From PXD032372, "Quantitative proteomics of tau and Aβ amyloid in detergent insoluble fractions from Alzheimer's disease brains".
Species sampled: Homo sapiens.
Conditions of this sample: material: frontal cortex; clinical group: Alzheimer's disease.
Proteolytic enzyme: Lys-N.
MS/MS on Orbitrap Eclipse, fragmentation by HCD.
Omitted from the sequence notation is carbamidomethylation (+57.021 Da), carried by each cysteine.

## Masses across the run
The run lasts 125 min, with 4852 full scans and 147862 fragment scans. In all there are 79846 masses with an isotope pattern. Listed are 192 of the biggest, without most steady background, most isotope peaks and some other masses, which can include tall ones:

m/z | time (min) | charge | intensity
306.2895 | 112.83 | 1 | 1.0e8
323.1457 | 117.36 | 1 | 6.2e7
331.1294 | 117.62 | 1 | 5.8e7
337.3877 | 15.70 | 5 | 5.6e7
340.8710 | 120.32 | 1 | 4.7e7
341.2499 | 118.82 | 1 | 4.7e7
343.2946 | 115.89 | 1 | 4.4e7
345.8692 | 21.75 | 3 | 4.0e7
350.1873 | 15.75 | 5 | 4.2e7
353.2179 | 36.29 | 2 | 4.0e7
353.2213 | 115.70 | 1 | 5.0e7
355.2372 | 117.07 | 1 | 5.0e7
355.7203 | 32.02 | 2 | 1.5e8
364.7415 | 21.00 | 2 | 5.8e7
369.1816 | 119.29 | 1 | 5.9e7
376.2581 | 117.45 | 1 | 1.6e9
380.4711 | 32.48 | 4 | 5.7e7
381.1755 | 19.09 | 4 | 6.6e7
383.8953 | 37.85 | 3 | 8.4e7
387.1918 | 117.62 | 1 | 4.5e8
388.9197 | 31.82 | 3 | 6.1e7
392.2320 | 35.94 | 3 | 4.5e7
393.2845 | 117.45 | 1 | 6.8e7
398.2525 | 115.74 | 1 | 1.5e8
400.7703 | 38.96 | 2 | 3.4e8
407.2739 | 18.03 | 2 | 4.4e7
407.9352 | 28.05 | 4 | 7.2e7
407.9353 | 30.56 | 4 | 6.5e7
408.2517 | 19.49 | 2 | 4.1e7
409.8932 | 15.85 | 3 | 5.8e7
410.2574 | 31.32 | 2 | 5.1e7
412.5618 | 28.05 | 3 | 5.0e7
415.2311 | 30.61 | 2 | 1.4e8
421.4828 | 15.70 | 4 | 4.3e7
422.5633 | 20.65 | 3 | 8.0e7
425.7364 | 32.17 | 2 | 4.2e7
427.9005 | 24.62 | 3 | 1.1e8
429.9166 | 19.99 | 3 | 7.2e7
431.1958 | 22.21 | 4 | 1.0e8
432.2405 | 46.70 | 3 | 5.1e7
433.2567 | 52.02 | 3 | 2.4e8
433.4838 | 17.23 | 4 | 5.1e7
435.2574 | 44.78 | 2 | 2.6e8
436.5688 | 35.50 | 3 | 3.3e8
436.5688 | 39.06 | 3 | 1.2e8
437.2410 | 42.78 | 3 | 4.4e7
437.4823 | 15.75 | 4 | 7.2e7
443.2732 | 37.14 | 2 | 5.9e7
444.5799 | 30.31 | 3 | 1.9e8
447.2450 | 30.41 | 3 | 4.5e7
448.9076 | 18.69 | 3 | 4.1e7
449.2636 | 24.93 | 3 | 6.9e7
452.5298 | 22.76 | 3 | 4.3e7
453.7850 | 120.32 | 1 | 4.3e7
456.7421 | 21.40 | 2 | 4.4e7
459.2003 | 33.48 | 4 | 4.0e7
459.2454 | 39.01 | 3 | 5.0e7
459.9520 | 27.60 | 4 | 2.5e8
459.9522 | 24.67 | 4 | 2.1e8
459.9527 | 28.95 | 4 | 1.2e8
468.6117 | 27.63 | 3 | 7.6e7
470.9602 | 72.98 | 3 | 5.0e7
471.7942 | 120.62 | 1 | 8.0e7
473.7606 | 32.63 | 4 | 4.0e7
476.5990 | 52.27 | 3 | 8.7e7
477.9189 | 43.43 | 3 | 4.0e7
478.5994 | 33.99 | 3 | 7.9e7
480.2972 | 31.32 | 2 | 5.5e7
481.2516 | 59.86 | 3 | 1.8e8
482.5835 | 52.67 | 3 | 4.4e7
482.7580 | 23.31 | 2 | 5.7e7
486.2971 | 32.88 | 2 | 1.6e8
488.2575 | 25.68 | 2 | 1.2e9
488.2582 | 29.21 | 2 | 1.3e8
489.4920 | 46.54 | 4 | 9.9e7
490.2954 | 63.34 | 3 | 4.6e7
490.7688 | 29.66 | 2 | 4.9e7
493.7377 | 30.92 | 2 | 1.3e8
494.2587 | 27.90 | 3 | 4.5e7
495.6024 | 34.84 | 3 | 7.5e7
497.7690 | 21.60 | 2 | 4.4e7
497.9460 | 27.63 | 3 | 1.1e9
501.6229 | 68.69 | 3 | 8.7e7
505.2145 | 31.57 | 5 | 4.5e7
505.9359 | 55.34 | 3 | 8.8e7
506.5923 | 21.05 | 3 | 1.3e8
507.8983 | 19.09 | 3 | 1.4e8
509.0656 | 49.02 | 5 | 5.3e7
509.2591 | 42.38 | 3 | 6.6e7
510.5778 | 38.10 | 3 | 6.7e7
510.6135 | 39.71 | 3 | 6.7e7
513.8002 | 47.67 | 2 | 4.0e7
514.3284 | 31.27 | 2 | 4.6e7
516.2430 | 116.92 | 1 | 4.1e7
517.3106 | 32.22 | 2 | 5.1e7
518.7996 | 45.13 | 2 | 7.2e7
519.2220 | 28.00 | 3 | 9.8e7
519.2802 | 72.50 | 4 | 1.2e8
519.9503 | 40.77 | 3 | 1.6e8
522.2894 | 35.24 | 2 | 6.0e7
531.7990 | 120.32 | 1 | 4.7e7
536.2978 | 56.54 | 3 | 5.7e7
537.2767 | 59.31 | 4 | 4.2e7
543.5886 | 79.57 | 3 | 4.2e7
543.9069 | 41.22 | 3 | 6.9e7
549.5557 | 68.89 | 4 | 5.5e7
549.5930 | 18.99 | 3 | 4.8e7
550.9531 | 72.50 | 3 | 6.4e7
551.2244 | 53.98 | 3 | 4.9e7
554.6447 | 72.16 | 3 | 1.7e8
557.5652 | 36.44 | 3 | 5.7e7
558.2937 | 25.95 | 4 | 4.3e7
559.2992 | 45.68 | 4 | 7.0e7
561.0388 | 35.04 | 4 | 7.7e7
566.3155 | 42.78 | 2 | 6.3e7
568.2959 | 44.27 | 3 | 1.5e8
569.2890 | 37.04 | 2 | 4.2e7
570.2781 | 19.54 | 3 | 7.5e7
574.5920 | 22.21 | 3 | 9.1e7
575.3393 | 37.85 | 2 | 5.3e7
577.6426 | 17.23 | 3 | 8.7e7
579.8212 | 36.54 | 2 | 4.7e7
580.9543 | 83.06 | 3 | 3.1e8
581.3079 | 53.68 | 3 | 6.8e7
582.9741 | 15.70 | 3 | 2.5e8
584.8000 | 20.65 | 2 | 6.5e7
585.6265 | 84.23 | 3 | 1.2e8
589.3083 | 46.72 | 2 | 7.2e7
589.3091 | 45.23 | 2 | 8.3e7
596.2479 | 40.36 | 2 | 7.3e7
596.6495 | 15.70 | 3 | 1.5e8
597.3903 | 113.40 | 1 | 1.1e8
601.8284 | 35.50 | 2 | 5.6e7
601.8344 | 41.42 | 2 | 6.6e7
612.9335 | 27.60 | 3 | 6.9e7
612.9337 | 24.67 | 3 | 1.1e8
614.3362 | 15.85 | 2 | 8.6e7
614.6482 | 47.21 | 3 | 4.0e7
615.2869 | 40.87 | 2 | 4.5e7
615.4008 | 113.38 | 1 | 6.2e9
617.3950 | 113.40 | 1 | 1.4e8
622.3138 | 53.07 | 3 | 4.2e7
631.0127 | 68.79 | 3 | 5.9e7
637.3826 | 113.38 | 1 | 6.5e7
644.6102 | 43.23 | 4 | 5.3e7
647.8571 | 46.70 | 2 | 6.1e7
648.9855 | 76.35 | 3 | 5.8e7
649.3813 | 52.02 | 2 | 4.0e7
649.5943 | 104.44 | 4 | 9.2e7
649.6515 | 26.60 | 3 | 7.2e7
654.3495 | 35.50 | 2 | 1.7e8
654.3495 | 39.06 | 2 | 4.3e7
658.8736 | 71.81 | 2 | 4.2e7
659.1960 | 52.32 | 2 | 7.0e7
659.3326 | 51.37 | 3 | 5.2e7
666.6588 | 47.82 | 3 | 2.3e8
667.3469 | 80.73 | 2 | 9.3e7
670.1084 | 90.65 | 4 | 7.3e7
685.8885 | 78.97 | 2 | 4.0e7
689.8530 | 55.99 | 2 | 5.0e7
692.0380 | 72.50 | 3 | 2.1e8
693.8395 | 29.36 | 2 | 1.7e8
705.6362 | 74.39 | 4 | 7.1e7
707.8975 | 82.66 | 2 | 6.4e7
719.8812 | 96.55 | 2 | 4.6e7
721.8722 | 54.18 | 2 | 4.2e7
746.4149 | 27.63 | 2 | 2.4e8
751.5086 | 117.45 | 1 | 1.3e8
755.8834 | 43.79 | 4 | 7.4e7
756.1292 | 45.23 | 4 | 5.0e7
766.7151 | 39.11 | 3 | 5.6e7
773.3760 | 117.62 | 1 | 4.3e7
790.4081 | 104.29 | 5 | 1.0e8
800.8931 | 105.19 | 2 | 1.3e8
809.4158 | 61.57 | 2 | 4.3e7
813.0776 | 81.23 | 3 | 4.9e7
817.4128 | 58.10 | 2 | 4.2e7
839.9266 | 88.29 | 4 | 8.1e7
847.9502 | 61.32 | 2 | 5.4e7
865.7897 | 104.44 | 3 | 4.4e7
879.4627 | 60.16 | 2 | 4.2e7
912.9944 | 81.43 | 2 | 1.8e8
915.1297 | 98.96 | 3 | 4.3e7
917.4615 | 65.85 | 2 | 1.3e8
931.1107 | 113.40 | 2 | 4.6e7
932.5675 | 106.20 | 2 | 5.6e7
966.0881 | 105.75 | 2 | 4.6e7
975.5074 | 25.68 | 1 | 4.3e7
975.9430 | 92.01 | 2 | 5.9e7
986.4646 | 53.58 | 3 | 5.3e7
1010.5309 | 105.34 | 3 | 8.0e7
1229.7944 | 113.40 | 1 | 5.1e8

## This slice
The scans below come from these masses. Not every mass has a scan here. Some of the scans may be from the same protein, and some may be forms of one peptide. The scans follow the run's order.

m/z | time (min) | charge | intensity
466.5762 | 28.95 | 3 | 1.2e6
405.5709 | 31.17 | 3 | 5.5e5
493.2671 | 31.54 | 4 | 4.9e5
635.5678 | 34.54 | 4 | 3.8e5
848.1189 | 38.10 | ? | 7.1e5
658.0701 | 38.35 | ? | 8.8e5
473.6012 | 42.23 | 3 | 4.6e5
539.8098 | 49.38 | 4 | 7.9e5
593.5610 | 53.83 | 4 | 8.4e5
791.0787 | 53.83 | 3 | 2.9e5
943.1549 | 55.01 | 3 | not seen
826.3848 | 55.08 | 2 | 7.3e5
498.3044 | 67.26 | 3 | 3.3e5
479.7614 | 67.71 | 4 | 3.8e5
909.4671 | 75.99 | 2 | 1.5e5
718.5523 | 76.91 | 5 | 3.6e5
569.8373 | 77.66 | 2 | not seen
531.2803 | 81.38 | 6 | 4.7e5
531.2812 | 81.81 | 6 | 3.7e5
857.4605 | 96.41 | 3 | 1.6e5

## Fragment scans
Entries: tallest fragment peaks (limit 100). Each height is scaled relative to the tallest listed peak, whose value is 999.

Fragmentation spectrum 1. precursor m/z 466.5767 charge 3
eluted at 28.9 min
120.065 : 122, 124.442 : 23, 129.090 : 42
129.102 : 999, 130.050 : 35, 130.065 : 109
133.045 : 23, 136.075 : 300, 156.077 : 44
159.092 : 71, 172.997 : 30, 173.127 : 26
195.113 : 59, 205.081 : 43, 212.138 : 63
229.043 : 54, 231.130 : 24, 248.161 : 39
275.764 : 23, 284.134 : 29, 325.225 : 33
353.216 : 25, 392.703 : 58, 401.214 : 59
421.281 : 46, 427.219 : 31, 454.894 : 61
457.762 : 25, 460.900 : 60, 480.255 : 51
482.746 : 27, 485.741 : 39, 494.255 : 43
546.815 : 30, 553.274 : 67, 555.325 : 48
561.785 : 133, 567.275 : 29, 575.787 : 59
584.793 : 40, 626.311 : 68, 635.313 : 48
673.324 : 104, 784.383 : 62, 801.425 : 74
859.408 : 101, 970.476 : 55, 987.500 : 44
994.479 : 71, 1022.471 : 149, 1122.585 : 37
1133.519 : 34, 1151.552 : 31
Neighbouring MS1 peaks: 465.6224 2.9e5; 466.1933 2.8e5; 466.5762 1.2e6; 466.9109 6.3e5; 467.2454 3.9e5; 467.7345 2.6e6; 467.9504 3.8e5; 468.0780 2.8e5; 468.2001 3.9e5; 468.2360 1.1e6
Peak labels:
120.065	y1 +T
248.161	y2 +K
635.313	y11^2+
801.425	b8
401.214	b8^2+
987.500	b9 +W
494.255	b9^2+
575.787	b10^2+ +Y
994.479	y8-18
626.311	y11-18^2+
392.703	b8-17^2+
970.476	b9-17
485.741	b9-17^2+
567.275	b10-17^2+
460.900	prec-17^3+
136.075	imm. Y
159.092	imm. W
Possible identities:
1) KGSLSRGDWYKT, fairly confident, 90%
Source protein: NADH dehydrogenase [ubiquinone] flavoprotein 1, mitochondrial (NDUFV1, P49821)

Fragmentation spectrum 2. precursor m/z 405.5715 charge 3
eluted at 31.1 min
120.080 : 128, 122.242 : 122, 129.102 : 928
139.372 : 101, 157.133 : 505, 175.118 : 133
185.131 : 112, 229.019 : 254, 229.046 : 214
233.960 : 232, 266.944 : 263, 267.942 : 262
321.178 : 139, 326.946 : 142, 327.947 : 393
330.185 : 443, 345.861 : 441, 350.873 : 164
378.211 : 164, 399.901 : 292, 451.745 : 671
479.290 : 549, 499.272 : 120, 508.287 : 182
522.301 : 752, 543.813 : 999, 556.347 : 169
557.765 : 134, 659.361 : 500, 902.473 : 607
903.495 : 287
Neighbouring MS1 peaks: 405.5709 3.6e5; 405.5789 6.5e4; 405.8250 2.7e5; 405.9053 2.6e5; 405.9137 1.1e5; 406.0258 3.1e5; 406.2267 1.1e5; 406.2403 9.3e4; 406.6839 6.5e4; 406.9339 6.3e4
Peak labels:
522.301	y4
659.361	y5 +H
330.185	y5^2+
902.473	y8 +SGV
451.745	y8^2+
508.287	y9^2+ +I
556.347	b6
321.178	y5-18^2+
120.080	imm. F
Possible identities:
1) KAISGVHTVRF, confident, 99%
Source protein: Eukaryotic translation initiation factor 2 subunit 3 (EIF2S3, P41091) (or a close relative)

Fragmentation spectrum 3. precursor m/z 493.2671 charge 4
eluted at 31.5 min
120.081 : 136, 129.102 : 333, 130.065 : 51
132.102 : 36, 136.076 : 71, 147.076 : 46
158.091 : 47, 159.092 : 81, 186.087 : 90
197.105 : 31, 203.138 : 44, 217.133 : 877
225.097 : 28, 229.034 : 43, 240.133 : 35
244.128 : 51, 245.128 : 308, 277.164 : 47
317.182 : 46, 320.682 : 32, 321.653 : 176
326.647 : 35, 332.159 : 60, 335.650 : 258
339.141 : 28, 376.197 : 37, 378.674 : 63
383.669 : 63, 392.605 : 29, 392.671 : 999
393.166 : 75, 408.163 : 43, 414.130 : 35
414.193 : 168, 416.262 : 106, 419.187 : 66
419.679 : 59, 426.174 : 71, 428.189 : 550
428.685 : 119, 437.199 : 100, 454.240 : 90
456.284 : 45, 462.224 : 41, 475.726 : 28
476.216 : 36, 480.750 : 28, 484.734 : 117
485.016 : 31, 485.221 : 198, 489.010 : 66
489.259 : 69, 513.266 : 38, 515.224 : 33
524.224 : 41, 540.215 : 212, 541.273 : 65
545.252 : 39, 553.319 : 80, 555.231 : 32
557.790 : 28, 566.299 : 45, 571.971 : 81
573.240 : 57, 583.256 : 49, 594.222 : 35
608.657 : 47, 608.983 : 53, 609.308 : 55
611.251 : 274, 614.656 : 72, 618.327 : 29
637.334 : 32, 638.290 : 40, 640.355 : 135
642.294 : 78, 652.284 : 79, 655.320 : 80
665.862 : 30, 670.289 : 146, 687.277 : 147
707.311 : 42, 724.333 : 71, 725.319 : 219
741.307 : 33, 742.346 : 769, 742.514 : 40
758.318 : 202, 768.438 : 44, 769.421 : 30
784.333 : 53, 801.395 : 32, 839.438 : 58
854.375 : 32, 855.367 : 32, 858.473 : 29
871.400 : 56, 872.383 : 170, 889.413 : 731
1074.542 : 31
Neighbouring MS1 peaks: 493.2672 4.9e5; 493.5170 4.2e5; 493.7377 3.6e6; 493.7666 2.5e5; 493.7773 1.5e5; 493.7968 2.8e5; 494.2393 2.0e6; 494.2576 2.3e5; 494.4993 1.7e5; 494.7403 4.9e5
Peak labels:
416.262	y4
553.319	y5 +H
277.164	y5^2+
640.355	y6 +S
320.682	y6^2+
839.438	y8 +AQ
513.266	y9^2+ +W
571.971	y15^3+
614.656	y16^3+ +Q
566.299	b9^2+
665.862	b11^2+ +AQ
376.197	y7-17^2+
240.133	b2-17
120.081	b2-18^2+
557.790	b9-17^2+
489.010	prec-17^4+
136.076	imm. Y
159.092	imm. W
489.259	prec-17^4+ isotope
Possible identities:
1) KQLARQGYWAQSHALRG, fairly confident, 90%
Source protein: TBC1 domain family member 24 (TBC1D24, Q9ULP9)
Likely co-fragmented peptide: PFSNSHNAL (2+), giving y1 132.102, y2 203.138, b2 245.128, y3 317.182, b3 332.159, y4 454.240, y5 541.273, y6 655.320, y7 742.346, b7 784.333, y8 889.413

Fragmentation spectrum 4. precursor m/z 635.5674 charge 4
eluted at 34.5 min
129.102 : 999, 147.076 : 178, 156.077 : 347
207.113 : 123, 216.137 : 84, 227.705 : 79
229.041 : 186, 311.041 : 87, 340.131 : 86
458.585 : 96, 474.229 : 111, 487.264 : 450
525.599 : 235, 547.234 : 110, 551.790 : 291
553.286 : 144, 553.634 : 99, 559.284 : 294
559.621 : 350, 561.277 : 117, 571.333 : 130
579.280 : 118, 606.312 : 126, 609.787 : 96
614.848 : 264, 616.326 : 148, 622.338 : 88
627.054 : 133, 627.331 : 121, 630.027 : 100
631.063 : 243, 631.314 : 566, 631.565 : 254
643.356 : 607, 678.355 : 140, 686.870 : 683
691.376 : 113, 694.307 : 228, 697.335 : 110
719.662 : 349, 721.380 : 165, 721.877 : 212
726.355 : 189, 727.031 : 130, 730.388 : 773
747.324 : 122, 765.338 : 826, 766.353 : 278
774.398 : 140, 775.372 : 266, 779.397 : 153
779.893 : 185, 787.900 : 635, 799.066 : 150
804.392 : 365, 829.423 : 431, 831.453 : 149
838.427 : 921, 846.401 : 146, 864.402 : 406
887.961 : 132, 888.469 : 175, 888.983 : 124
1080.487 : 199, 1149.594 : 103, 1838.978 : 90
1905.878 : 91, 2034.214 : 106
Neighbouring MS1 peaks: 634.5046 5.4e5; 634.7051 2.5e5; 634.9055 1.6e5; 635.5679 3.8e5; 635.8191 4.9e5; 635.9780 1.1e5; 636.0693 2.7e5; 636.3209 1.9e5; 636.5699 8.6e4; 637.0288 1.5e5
Peak labels:
571.333	y11^2+
614.848	y12^2+ +S
643.356	y13^2+ +G
686.870	y14^2+ +S
730.388	y15^2+ +S
487.264	y15^3+
787.900	y16^2+ +D
525.599	y16^3+
838.427	y17^2+ +T
559.284	y17^3+
887.961	y18^2+ +V
697.335	y21^3+ +EDA
726.355	y22^3+ +S
775.372	y23^3+ +F
804.392	y24^3+ +S
216.137	b2 +KS
579.280	b5 +FSE
694.307	b6 +D
765.338	b7 +A
864.402	b8 +V
1080.487	b10 +TD
678.355	y14-17^2+
721.380	y15-18^2+
721.877	y15-17^2+
779.397	y16-17^2+
829.423	y17-18^2+
561.277	b5-18
747.324	b7-18
846.401	b8-18
474.229	b9-18^2+
1905.878	b19-17
631.063	prec-18^4+
631.314	prec-17^4+
559.621	y17^3+ isotope
631.565	prec-17^4+ isotope
779.893	y16-17^2+ isotope
888.469	y18^2+ isotope
Possible identities:
1) KSFSEDAVTDSSGSGTLPRARGRAS, confident, 99%
Source protein: Inverted formin-2 (INF2, Q27J81)

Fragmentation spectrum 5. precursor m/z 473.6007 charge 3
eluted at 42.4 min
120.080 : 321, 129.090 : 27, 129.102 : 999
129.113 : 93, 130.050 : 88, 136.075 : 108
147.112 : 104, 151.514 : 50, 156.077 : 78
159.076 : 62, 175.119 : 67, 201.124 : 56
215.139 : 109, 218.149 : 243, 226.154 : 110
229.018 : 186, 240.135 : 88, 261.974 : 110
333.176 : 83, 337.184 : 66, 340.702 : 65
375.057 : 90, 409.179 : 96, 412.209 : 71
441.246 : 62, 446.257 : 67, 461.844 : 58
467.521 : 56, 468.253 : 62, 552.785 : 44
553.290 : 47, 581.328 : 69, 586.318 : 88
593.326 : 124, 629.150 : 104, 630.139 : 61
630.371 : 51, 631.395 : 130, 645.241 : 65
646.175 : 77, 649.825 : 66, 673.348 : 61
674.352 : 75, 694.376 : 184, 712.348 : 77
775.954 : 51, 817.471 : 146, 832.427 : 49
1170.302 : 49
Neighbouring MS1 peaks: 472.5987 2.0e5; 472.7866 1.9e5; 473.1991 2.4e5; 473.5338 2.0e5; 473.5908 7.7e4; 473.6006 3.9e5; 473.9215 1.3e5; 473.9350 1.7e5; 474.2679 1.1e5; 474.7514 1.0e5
Peak labels:
147.112	y1 +K
218.149	y2 +A
333.176	y3 +D
446.257	y4 +L
593.326	y5 +F
694.376	y6 +T
581.328	y10^2+
129.102	y1-18
201.124	y2-17
240.135	b2-18
337.184	b3-18
120.080	imm. F
Possible identities:
1) KEPKEITFLDAK, confident, 99%
Source protein: Inverted formin-2 (INF2, Q27J81)

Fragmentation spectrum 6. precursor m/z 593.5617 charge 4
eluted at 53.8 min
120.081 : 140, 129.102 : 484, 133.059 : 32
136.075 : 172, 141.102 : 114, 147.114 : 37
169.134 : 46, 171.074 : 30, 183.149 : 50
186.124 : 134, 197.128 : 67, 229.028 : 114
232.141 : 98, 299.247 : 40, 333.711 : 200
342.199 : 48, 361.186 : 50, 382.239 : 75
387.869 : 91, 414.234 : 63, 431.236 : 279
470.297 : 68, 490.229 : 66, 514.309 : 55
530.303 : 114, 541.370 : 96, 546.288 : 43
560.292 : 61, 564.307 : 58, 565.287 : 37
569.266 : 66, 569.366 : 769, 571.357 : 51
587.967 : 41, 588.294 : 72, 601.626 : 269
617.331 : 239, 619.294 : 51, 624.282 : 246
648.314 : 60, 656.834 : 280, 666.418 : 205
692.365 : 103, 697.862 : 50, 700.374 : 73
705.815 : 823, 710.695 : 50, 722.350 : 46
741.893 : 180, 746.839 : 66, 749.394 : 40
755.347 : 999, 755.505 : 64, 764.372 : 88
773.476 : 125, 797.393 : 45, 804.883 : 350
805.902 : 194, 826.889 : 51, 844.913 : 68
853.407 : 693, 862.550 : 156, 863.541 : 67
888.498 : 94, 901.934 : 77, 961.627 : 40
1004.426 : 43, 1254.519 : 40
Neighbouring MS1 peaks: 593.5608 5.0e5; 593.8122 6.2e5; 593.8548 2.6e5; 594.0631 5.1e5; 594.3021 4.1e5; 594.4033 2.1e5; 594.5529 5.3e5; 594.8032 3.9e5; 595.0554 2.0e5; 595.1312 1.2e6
Peak labels:
232.141	y2 +GR
361.186	y3 +E
490.229	y4 +E
1004.426	y8
624.282	y10^2+ +SR
705.815	y11^2+ +Y
755.347	y12^2+ +V
804.883	y13^2+ +V
853.407	y14^2+ +P
901.934	y15^2+ +P
601.626	y15^3+
470.297	b4
569.366	b5 +V
666.418	b6 +P
333.711	b6^2+
382.239	b7^2+ +P
746.839	y12-17^2+
541.370	a5
169.134	internal-VP-28
197.128	internal-VP
342.199	internal-VLE
546.288	internal-PVVYS
136.075	imm. Y
Possible identities:
1) KVLEVPPVVYSRQEQEEEGR, confident, 99%
Source protein: Cytosolic acyl coenzyme A thioester hydrolase (ACOT7, O00154)

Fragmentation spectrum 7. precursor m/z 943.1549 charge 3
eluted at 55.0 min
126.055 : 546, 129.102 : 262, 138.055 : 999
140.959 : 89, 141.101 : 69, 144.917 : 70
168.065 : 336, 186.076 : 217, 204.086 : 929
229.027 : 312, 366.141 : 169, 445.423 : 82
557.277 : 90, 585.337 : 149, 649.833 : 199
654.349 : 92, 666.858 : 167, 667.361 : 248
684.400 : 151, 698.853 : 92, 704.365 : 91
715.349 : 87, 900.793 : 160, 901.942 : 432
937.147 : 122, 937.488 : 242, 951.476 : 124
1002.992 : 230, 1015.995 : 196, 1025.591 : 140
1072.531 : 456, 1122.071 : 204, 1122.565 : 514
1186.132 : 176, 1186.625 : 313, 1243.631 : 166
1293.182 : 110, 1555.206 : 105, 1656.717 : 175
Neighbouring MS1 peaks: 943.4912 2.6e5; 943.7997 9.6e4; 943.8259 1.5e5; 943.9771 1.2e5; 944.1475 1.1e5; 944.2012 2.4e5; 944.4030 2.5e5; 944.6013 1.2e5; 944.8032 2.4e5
Peak labels:
901.942	y15^2+
951.476	y16^2+ +V
1015.995	y17^2+ +E
1072.531	y18^2+ +L
1122.071	y19^2+ +V
1186.132	y20^2+ +K
1243.631	y21^2+ +D
1293.182	y22^2+ +V
585.337	b5
684.400	b6 +V
1025.591	b9 +LEV
937.147	prec-18^3+
937.488	prec-17^3+
1122.565	y19^2+ isotope
1186.625	y20^2+ isotope
Possible identities:
1) KNVDKVLEVPPVVYSRQEQEEEGR, fairly confident, 90%
Source protein: Cytosolic acyl coenzyme A thioester hydrolase (ACOT7, O00154)

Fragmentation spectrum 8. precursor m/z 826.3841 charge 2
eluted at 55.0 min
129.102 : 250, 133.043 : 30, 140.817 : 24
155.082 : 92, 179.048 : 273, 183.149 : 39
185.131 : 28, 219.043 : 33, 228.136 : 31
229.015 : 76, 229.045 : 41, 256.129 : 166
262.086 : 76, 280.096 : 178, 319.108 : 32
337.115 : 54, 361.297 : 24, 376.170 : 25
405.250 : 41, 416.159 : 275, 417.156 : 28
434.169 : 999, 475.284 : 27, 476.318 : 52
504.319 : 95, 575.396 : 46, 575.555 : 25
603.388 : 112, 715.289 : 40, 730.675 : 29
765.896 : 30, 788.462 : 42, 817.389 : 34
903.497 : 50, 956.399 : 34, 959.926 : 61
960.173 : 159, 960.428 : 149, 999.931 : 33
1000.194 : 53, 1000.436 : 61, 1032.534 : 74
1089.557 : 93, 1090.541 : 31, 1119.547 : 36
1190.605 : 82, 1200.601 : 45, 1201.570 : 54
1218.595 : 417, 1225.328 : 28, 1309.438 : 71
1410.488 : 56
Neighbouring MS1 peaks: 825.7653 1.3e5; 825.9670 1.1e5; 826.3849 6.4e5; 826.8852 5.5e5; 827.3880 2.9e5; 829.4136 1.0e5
Peak labels:
179.048	y1 +C
280.096	y2 +T
337.115	y3 +G
434.169	y4 +P
405.250	b3 +KYL
504.319	b4 +V
603.388	b5 +V
788.462	b7 +NA
903.497	b8 +D
1032.534	b9 +E
1089.557	b10 +G
1218.595	b11 +E
262.086	y2-18
319.108	y3-18
416.159	y4-18
1200.601	b11-18
1201.570	b11-17
1190.605	a11
817.389	prec-18^2+
155.082	internal-PG
256.129	internal-PGT
133.043	imm. C(cam)
Possible identities:
1) KYLVVNADEGEPGTC, confident, 99%
Source protein: NADH dehydrogenase [ubiquinone] flavoprotein 1, mitochondrial (NDUFV1, P49821)

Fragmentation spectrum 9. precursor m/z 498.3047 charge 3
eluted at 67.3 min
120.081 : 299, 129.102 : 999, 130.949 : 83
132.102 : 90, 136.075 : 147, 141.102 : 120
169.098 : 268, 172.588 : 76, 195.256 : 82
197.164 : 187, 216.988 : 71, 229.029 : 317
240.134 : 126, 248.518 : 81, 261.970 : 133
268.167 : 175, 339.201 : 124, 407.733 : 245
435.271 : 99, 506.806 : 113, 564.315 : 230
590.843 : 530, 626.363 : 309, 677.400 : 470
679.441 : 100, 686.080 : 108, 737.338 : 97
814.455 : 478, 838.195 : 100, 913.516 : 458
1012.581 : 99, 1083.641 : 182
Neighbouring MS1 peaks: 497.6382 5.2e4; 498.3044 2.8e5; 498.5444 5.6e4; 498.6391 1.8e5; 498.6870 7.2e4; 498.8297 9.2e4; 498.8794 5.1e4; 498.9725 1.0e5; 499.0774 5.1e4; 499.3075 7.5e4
Peak labels:
435.271	y3 +LFR
564.315	y4 +E
677.400	y5 +I
339.201	y5^2+
814.455	y6 +H
407.733	y6^2+
913.516	y7 +V
1012.581	y8 +V
506.806	y8^2+
1083.641	y9 +A
590.843	y10^2+ +P
626.363	y11^2+ +A
679.441	b7
141.102	internal-AP-28
169.098	internal-AP
240.134	internal-APA
268.167	internal-PAV
120.081	imm. F
Possible identities:
1) KIAPAVVHIELFR, confident, 99%
Source protein: Serine protease HTRA1 (HTRA1, Q92743)

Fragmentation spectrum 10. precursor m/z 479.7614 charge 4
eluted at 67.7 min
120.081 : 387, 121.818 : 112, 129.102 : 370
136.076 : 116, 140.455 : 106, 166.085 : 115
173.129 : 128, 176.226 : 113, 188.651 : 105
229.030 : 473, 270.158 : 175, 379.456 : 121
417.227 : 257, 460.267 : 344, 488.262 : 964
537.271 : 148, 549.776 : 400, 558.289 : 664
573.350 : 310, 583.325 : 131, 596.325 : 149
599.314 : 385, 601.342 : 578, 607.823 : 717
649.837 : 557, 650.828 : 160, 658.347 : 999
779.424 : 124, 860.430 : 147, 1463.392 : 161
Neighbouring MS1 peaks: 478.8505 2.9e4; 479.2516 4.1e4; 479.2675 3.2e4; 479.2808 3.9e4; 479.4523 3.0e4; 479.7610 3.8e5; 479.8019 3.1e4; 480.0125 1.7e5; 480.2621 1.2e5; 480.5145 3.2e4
Peak labels:
537.271	y4
558.289	y9^2+
607.823	y10^2+ +V
658.347	y11^2+ +T
270.158	b2 +[Acetyl]-AR
417.227	b3 +F
488.262	b4 +A
601.342	b5 +L
549.776	y9-17^2+
599.314	y10-17^2+
649.837	y11-17^2+
583.325	b5-18
460.267	a4
573.350	a5
120.081	imm. F
Possible identities:
1) [Acetyl]-ARFALTVVRHGETRFN, fairly confident, 90%
Source protein: Fructose-2,6-bisphosphatase TIGAR (TIGAR, Q9NQ88)

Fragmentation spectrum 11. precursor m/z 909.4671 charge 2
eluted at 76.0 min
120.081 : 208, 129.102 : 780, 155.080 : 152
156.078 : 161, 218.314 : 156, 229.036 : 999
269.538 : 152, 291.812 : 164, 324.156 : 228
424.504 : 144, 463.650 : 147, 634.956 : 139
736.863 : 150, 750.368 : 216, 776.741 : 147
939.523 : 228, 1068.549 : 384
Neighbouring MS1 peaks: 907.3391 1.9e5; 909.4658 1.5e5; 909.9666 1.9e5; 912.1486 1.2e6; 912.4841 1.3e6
Peak labels:
324.156	y3 +TGF
750.368	y7
939.523	b9
1068.549	b10 +E
120.081	imm. F
Possible identities:
1) KIIQGQGVDEPLSETGF, tentative, 60%
Source protein: Fructose-2,6-bisphosphatase TIGAR (TIGAR, Q9NQ88), if the peptide is right

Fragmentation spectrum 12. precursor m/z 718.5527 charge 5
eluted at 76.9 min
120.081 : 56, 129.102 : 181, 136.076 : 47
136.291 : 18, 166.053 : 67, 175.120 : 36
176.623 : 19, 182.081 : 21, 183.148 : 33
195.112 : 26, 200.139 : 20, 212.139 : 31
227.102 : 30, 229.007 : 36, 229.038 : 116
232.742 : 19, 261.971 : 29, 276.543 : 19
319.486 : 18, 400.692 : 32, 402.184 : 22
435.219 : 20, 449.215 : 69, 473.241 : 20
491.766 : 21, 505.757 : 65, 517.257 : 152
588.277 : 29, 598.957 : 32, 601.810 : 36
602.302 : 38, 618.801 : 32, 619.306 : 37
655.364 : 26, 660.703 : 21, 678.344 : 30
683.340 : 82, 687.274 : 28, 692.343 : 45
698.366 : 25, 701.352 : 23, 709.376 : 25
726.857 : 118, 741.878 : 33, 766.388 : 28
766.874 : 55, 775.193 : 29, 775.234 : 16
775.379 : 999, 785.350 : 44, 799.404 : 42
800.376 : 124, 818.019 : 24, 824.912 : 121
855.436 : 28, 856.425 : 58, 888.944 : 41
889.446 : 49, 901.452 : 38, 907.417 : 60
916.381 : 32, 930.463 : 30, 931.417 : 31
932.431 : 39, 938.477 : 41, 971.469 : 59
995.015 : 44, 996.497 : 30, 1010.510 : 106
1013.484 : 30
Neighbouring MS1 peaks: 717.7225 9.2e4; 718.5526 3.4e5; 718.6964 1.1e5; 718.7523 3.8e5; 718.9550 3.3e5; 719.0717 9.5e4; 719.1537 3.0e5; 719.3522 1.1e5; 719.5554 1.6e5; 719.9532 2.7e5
Peak labels:
175.120	y1 +R
601.810	y11^2+
683.340	y12^2+ +Y
726.857	y13^2+ +S
775.379	y14^2+ +P
517.257	y14^3+
824.912	y15^2+ +V
888.944	y16^2+ +Q
996.497	y18^2+ +NT
930.463	y25^3+
800.376	b7
400.692	b7^2+
449.215	b8^2+ +P
1010.510	b9 +L
505.757	b9^2+
618.801	b11^2+ +PE
692.343	b12^2+ +F
741.878	b13^2+ +V
799.404	b14^2+ +D
856.425	b15^2+ +N
766.388	y14-18^2+
766.874	y14-17^2+
227.102	internal-PE
473.241	internal-PEFV
120.081	imm. F
136.076	imm. Y
619.306	b11^2+ isotope
889.446	y16^2+ isotope
Possible identities:
1) KHSSSCLPLPEFVDNTQVPSYCLNARGEGAVR, confident, 99%
Source protein: TBC1 domain family member 24 (TBC1D24, Q9ULP9)

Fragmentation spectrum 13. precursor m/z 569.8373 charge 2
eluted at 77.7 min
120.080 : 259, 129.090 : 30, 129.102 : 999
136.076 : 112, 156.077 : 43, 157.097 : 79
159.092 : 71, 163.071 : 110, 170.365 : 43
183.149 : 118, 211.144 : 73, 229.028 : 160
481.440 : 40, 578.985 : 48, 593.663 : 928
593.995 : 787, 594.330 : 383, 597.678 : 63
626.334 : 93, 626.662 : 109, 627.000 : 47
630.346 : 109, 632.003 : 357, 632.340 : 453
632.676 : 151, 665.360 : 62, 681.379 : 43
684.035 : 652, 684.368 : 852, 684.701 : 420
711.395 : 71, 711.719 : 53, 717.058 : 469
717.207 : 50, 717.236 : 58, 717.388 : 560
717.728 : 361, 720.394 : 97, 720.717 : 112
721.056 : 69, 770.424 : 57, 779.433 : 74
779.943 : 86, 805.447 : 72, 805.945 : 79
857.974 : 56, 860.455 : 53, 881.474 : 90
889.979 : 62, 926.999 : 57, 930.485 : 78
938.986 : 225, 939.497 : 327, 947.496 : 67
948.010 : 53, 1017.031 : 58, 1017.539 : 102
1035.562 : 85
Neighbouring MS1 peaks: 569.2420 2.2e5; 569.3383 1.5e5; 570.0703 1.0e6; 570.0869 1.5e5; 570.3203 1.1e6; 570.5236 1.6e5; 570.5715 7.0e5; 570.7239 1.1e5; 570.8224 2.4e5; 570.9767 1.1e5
Peak labels: none
Possible identities: unknown

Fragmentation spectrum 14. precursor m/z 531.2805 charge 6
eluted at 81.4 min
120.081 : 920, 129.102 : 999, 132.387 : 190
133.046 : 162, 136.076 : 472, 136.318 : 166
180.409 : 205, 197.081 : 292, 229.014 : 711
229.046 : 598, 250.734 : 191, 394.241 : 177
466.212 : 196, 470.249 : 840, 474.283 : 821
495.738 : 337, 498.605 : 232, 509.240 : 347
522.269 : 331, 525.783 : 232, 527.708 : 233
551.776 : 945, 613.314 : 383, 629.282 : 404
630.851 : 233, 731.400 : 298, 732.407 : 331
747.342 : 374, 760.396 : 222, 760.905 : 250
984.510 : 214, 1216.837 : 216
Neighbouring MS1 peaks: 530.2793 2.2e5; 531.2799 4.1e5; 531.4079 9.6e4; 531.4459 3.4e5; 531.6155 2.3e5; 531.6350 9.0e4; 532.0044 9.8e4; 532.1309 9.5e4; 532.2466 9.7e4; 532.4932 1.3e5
Peak labels:
474.283	y3 +WRL
470.249	y7^2+
551.776	y8^2+ +Y
129.102	b2^2+ +KK
984.510	b17^2+
466.212	internal-GRHD
120.081	imm. F
136.076	imm. Y
Possible identities:
1) KKTSFGSLKDEDRIFTNLYGRHDWRL, tentative, 60%
Source protein: NADH dehydrogenase [ubiquinone] flavoprotein 1, mitochondrial (NDUFV1, P49821), if the peptide is right

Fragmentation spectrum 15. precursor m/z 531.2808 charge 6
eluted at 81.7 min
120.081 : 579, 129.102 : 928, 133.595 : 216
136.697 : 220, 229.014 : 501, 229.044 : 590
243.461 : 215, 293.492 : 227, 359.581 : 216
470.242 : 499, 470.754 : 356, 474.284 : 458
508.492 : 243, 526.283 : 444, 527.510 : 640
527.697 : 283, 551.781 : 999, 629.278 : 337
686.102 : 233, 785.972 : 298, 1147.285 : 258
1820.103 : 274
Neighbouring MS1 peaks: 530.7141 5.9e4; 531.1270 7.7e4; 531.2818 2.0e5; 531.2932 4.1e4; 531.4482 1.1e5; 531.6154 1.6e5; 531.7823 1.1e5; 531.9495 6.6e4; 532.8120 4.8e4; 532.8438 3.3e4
Peak labels:
474.284	y3 +WRL
470.242	y7^2+
551.781	y8^2+ +Y
129.102	b2^2+ +KK
120.081	imm. F
Possible identities:
1) KKTSFGSLKDEDRIFTNLYGRHDWRL, tentative, 60%
Source protein: NADH dehydrogenase [ubiquinone] flavoprotein 1, mitochondrial (NDUFV1, P49821), if the peptide is right

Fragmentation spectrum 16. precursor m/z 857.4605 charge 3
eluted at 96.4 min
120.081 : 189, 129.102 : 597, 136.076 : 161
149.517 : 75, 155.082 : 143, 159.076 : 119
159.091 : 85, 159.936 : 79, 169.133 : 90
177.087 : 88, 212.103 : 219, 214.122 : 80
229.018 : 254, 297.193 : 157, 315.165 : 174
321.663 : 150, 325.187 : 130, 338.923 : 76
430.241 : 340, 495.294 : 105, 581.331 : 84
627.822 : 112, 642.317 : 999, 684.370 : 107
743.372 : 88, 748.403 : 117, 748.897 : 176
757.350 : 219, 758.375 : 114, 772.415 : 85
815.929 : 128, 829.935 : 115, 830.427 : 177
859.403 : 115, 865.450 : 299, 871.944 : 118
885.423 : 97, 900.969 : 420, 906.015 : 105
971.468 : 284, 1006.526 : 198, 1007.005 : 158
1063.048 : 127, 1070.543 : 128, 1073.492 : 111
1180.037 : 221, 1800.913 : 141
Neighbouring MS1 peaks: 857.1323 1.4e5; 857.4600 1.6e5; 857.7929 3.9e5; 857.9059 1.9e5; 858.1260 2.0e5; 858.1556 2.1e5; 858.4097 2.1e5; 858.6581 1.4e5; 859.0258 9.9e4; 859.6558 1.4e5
Peak labels:
177.087	y2 +GT
627.822	b11^2+
684.370	b12^2+ +L
748.403	b13^2+ +Q
829.935	b14^2+ +Y
865.450	b15^2+ +A
1800.913	b16 +A
900.969	b16^2+
1006.526	b19^2+ +PGG
1063.048	b20^2+ +L
159.076	y2-18
315.165	y4-18
1007.005	y20-17^2+
212.103	internal-PGG
325.187	internal-PGGL
495.294	internal-PGGLIG
120.081	imm. F
136.076	imm. Y
748.897	b13^2+ isotope
Possible identities:
1) KIVSLFAEHNDLQYAAPGGLIGVGT, fairly confident, 90%
Source protein: Eukaryotic translation initiation factor 2 subunit 3 (EIF2S3, P41091) (or a close relative)

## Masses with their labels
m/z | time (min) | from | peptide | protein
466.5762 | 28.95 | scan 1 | KGSLSRGDWYKT | NDUFV1
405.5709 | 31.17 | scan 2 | KAISGVHTVRF | EIF2S3 (or a close relative)
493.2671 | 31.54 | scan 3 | KQLARQGYWAQSHALRG | TBC1D24
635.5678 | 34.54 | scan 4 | KSFSEDAVTDSSGSGTLPRARGRAS | INF2
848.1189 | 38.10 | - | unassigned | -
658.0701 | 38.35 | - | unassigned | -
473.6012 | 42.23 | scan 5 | KEPKEITFLDAK | INF2
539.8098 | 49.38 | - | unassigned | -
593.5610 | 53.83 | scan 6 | KVLEVPPVVYSRQEQEEEGR | ACOT7
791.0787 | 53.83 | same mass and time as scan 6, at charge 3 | KVLEVPPVVYSRQEQEEEGR | ACOT7
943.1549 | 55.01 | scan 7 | KNVDKVLEVPPVVYSRQEQEEEGR | ACOT7
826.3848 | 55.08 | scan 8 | KYLVVNADEGEPGTC | NDUFV1
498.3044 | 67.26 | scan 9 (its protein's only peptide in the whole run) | KIAPAVVHIELFR | HTRA1 (rests on one peptide)
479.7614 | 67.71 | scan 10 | [Acetyl]-ARFALTVVRHGETRFN | TIGAR
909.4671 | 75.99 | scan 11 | KIIQGQGVDEPLSETGF (uncertain) | TIGAR, if the peptide is right
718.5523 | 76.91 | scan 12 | KHSSSCLPLPEFVDNTQVPSYCLNARGEGAVR | TBC1D24
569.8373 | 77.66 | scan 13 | unassigned | -
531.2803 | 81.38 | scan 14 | KKTSFGSLKDEDRIFTNLYGRHDWRL (uncertain) | NDUFV1, if the peptide is right
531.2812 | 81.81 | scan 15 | KKTSFGSLKDEDRIFTNLYGRHDWRL (uncertain) | NDUFV1, if the peptide is right
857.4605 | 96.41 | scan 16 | KIVSLFAEHNDLQYAAPGGLIGVGT | EIF2S3 (or a close relative)

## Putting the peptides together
- Scans 1 and 8: 2 peptides of NADH dehydrogenase [ubiquinone] flavoprotein 1, mitochondrial (NDUFV1, P49821). These scans cover residues 54-65 and 111-125 of its 464 residues. Scans 14 and 15 may belong here too.
- Scans 2 and 16: 2 peptides of Eukaryotic translation initiation factor 2 subunit 3 (EIF2S3, P41091). These scans cover residues 59-69 and 317-341 of its 472 residues. Each could also come from a close relative.
- Scans 3 and 12: 2 peptides of TBC1 domain family member 24 (TBC1D24, Q9ULP9). These scans cover residues 36-52 and 84-115 of its 559 residues.
- Scans 4 and 5: 2 peptides of Inverted formin-2 (INF2, Q27J81). These scans cover residues 625-636 and 1191-1215 of its 1249 residues.
- Scans 6 and 7: 2 peptides of Cytosolic acyl coenzyme A thioester hydrolase (ACOT7, O00154). These scans cover residues 168-191 of its 380 residues.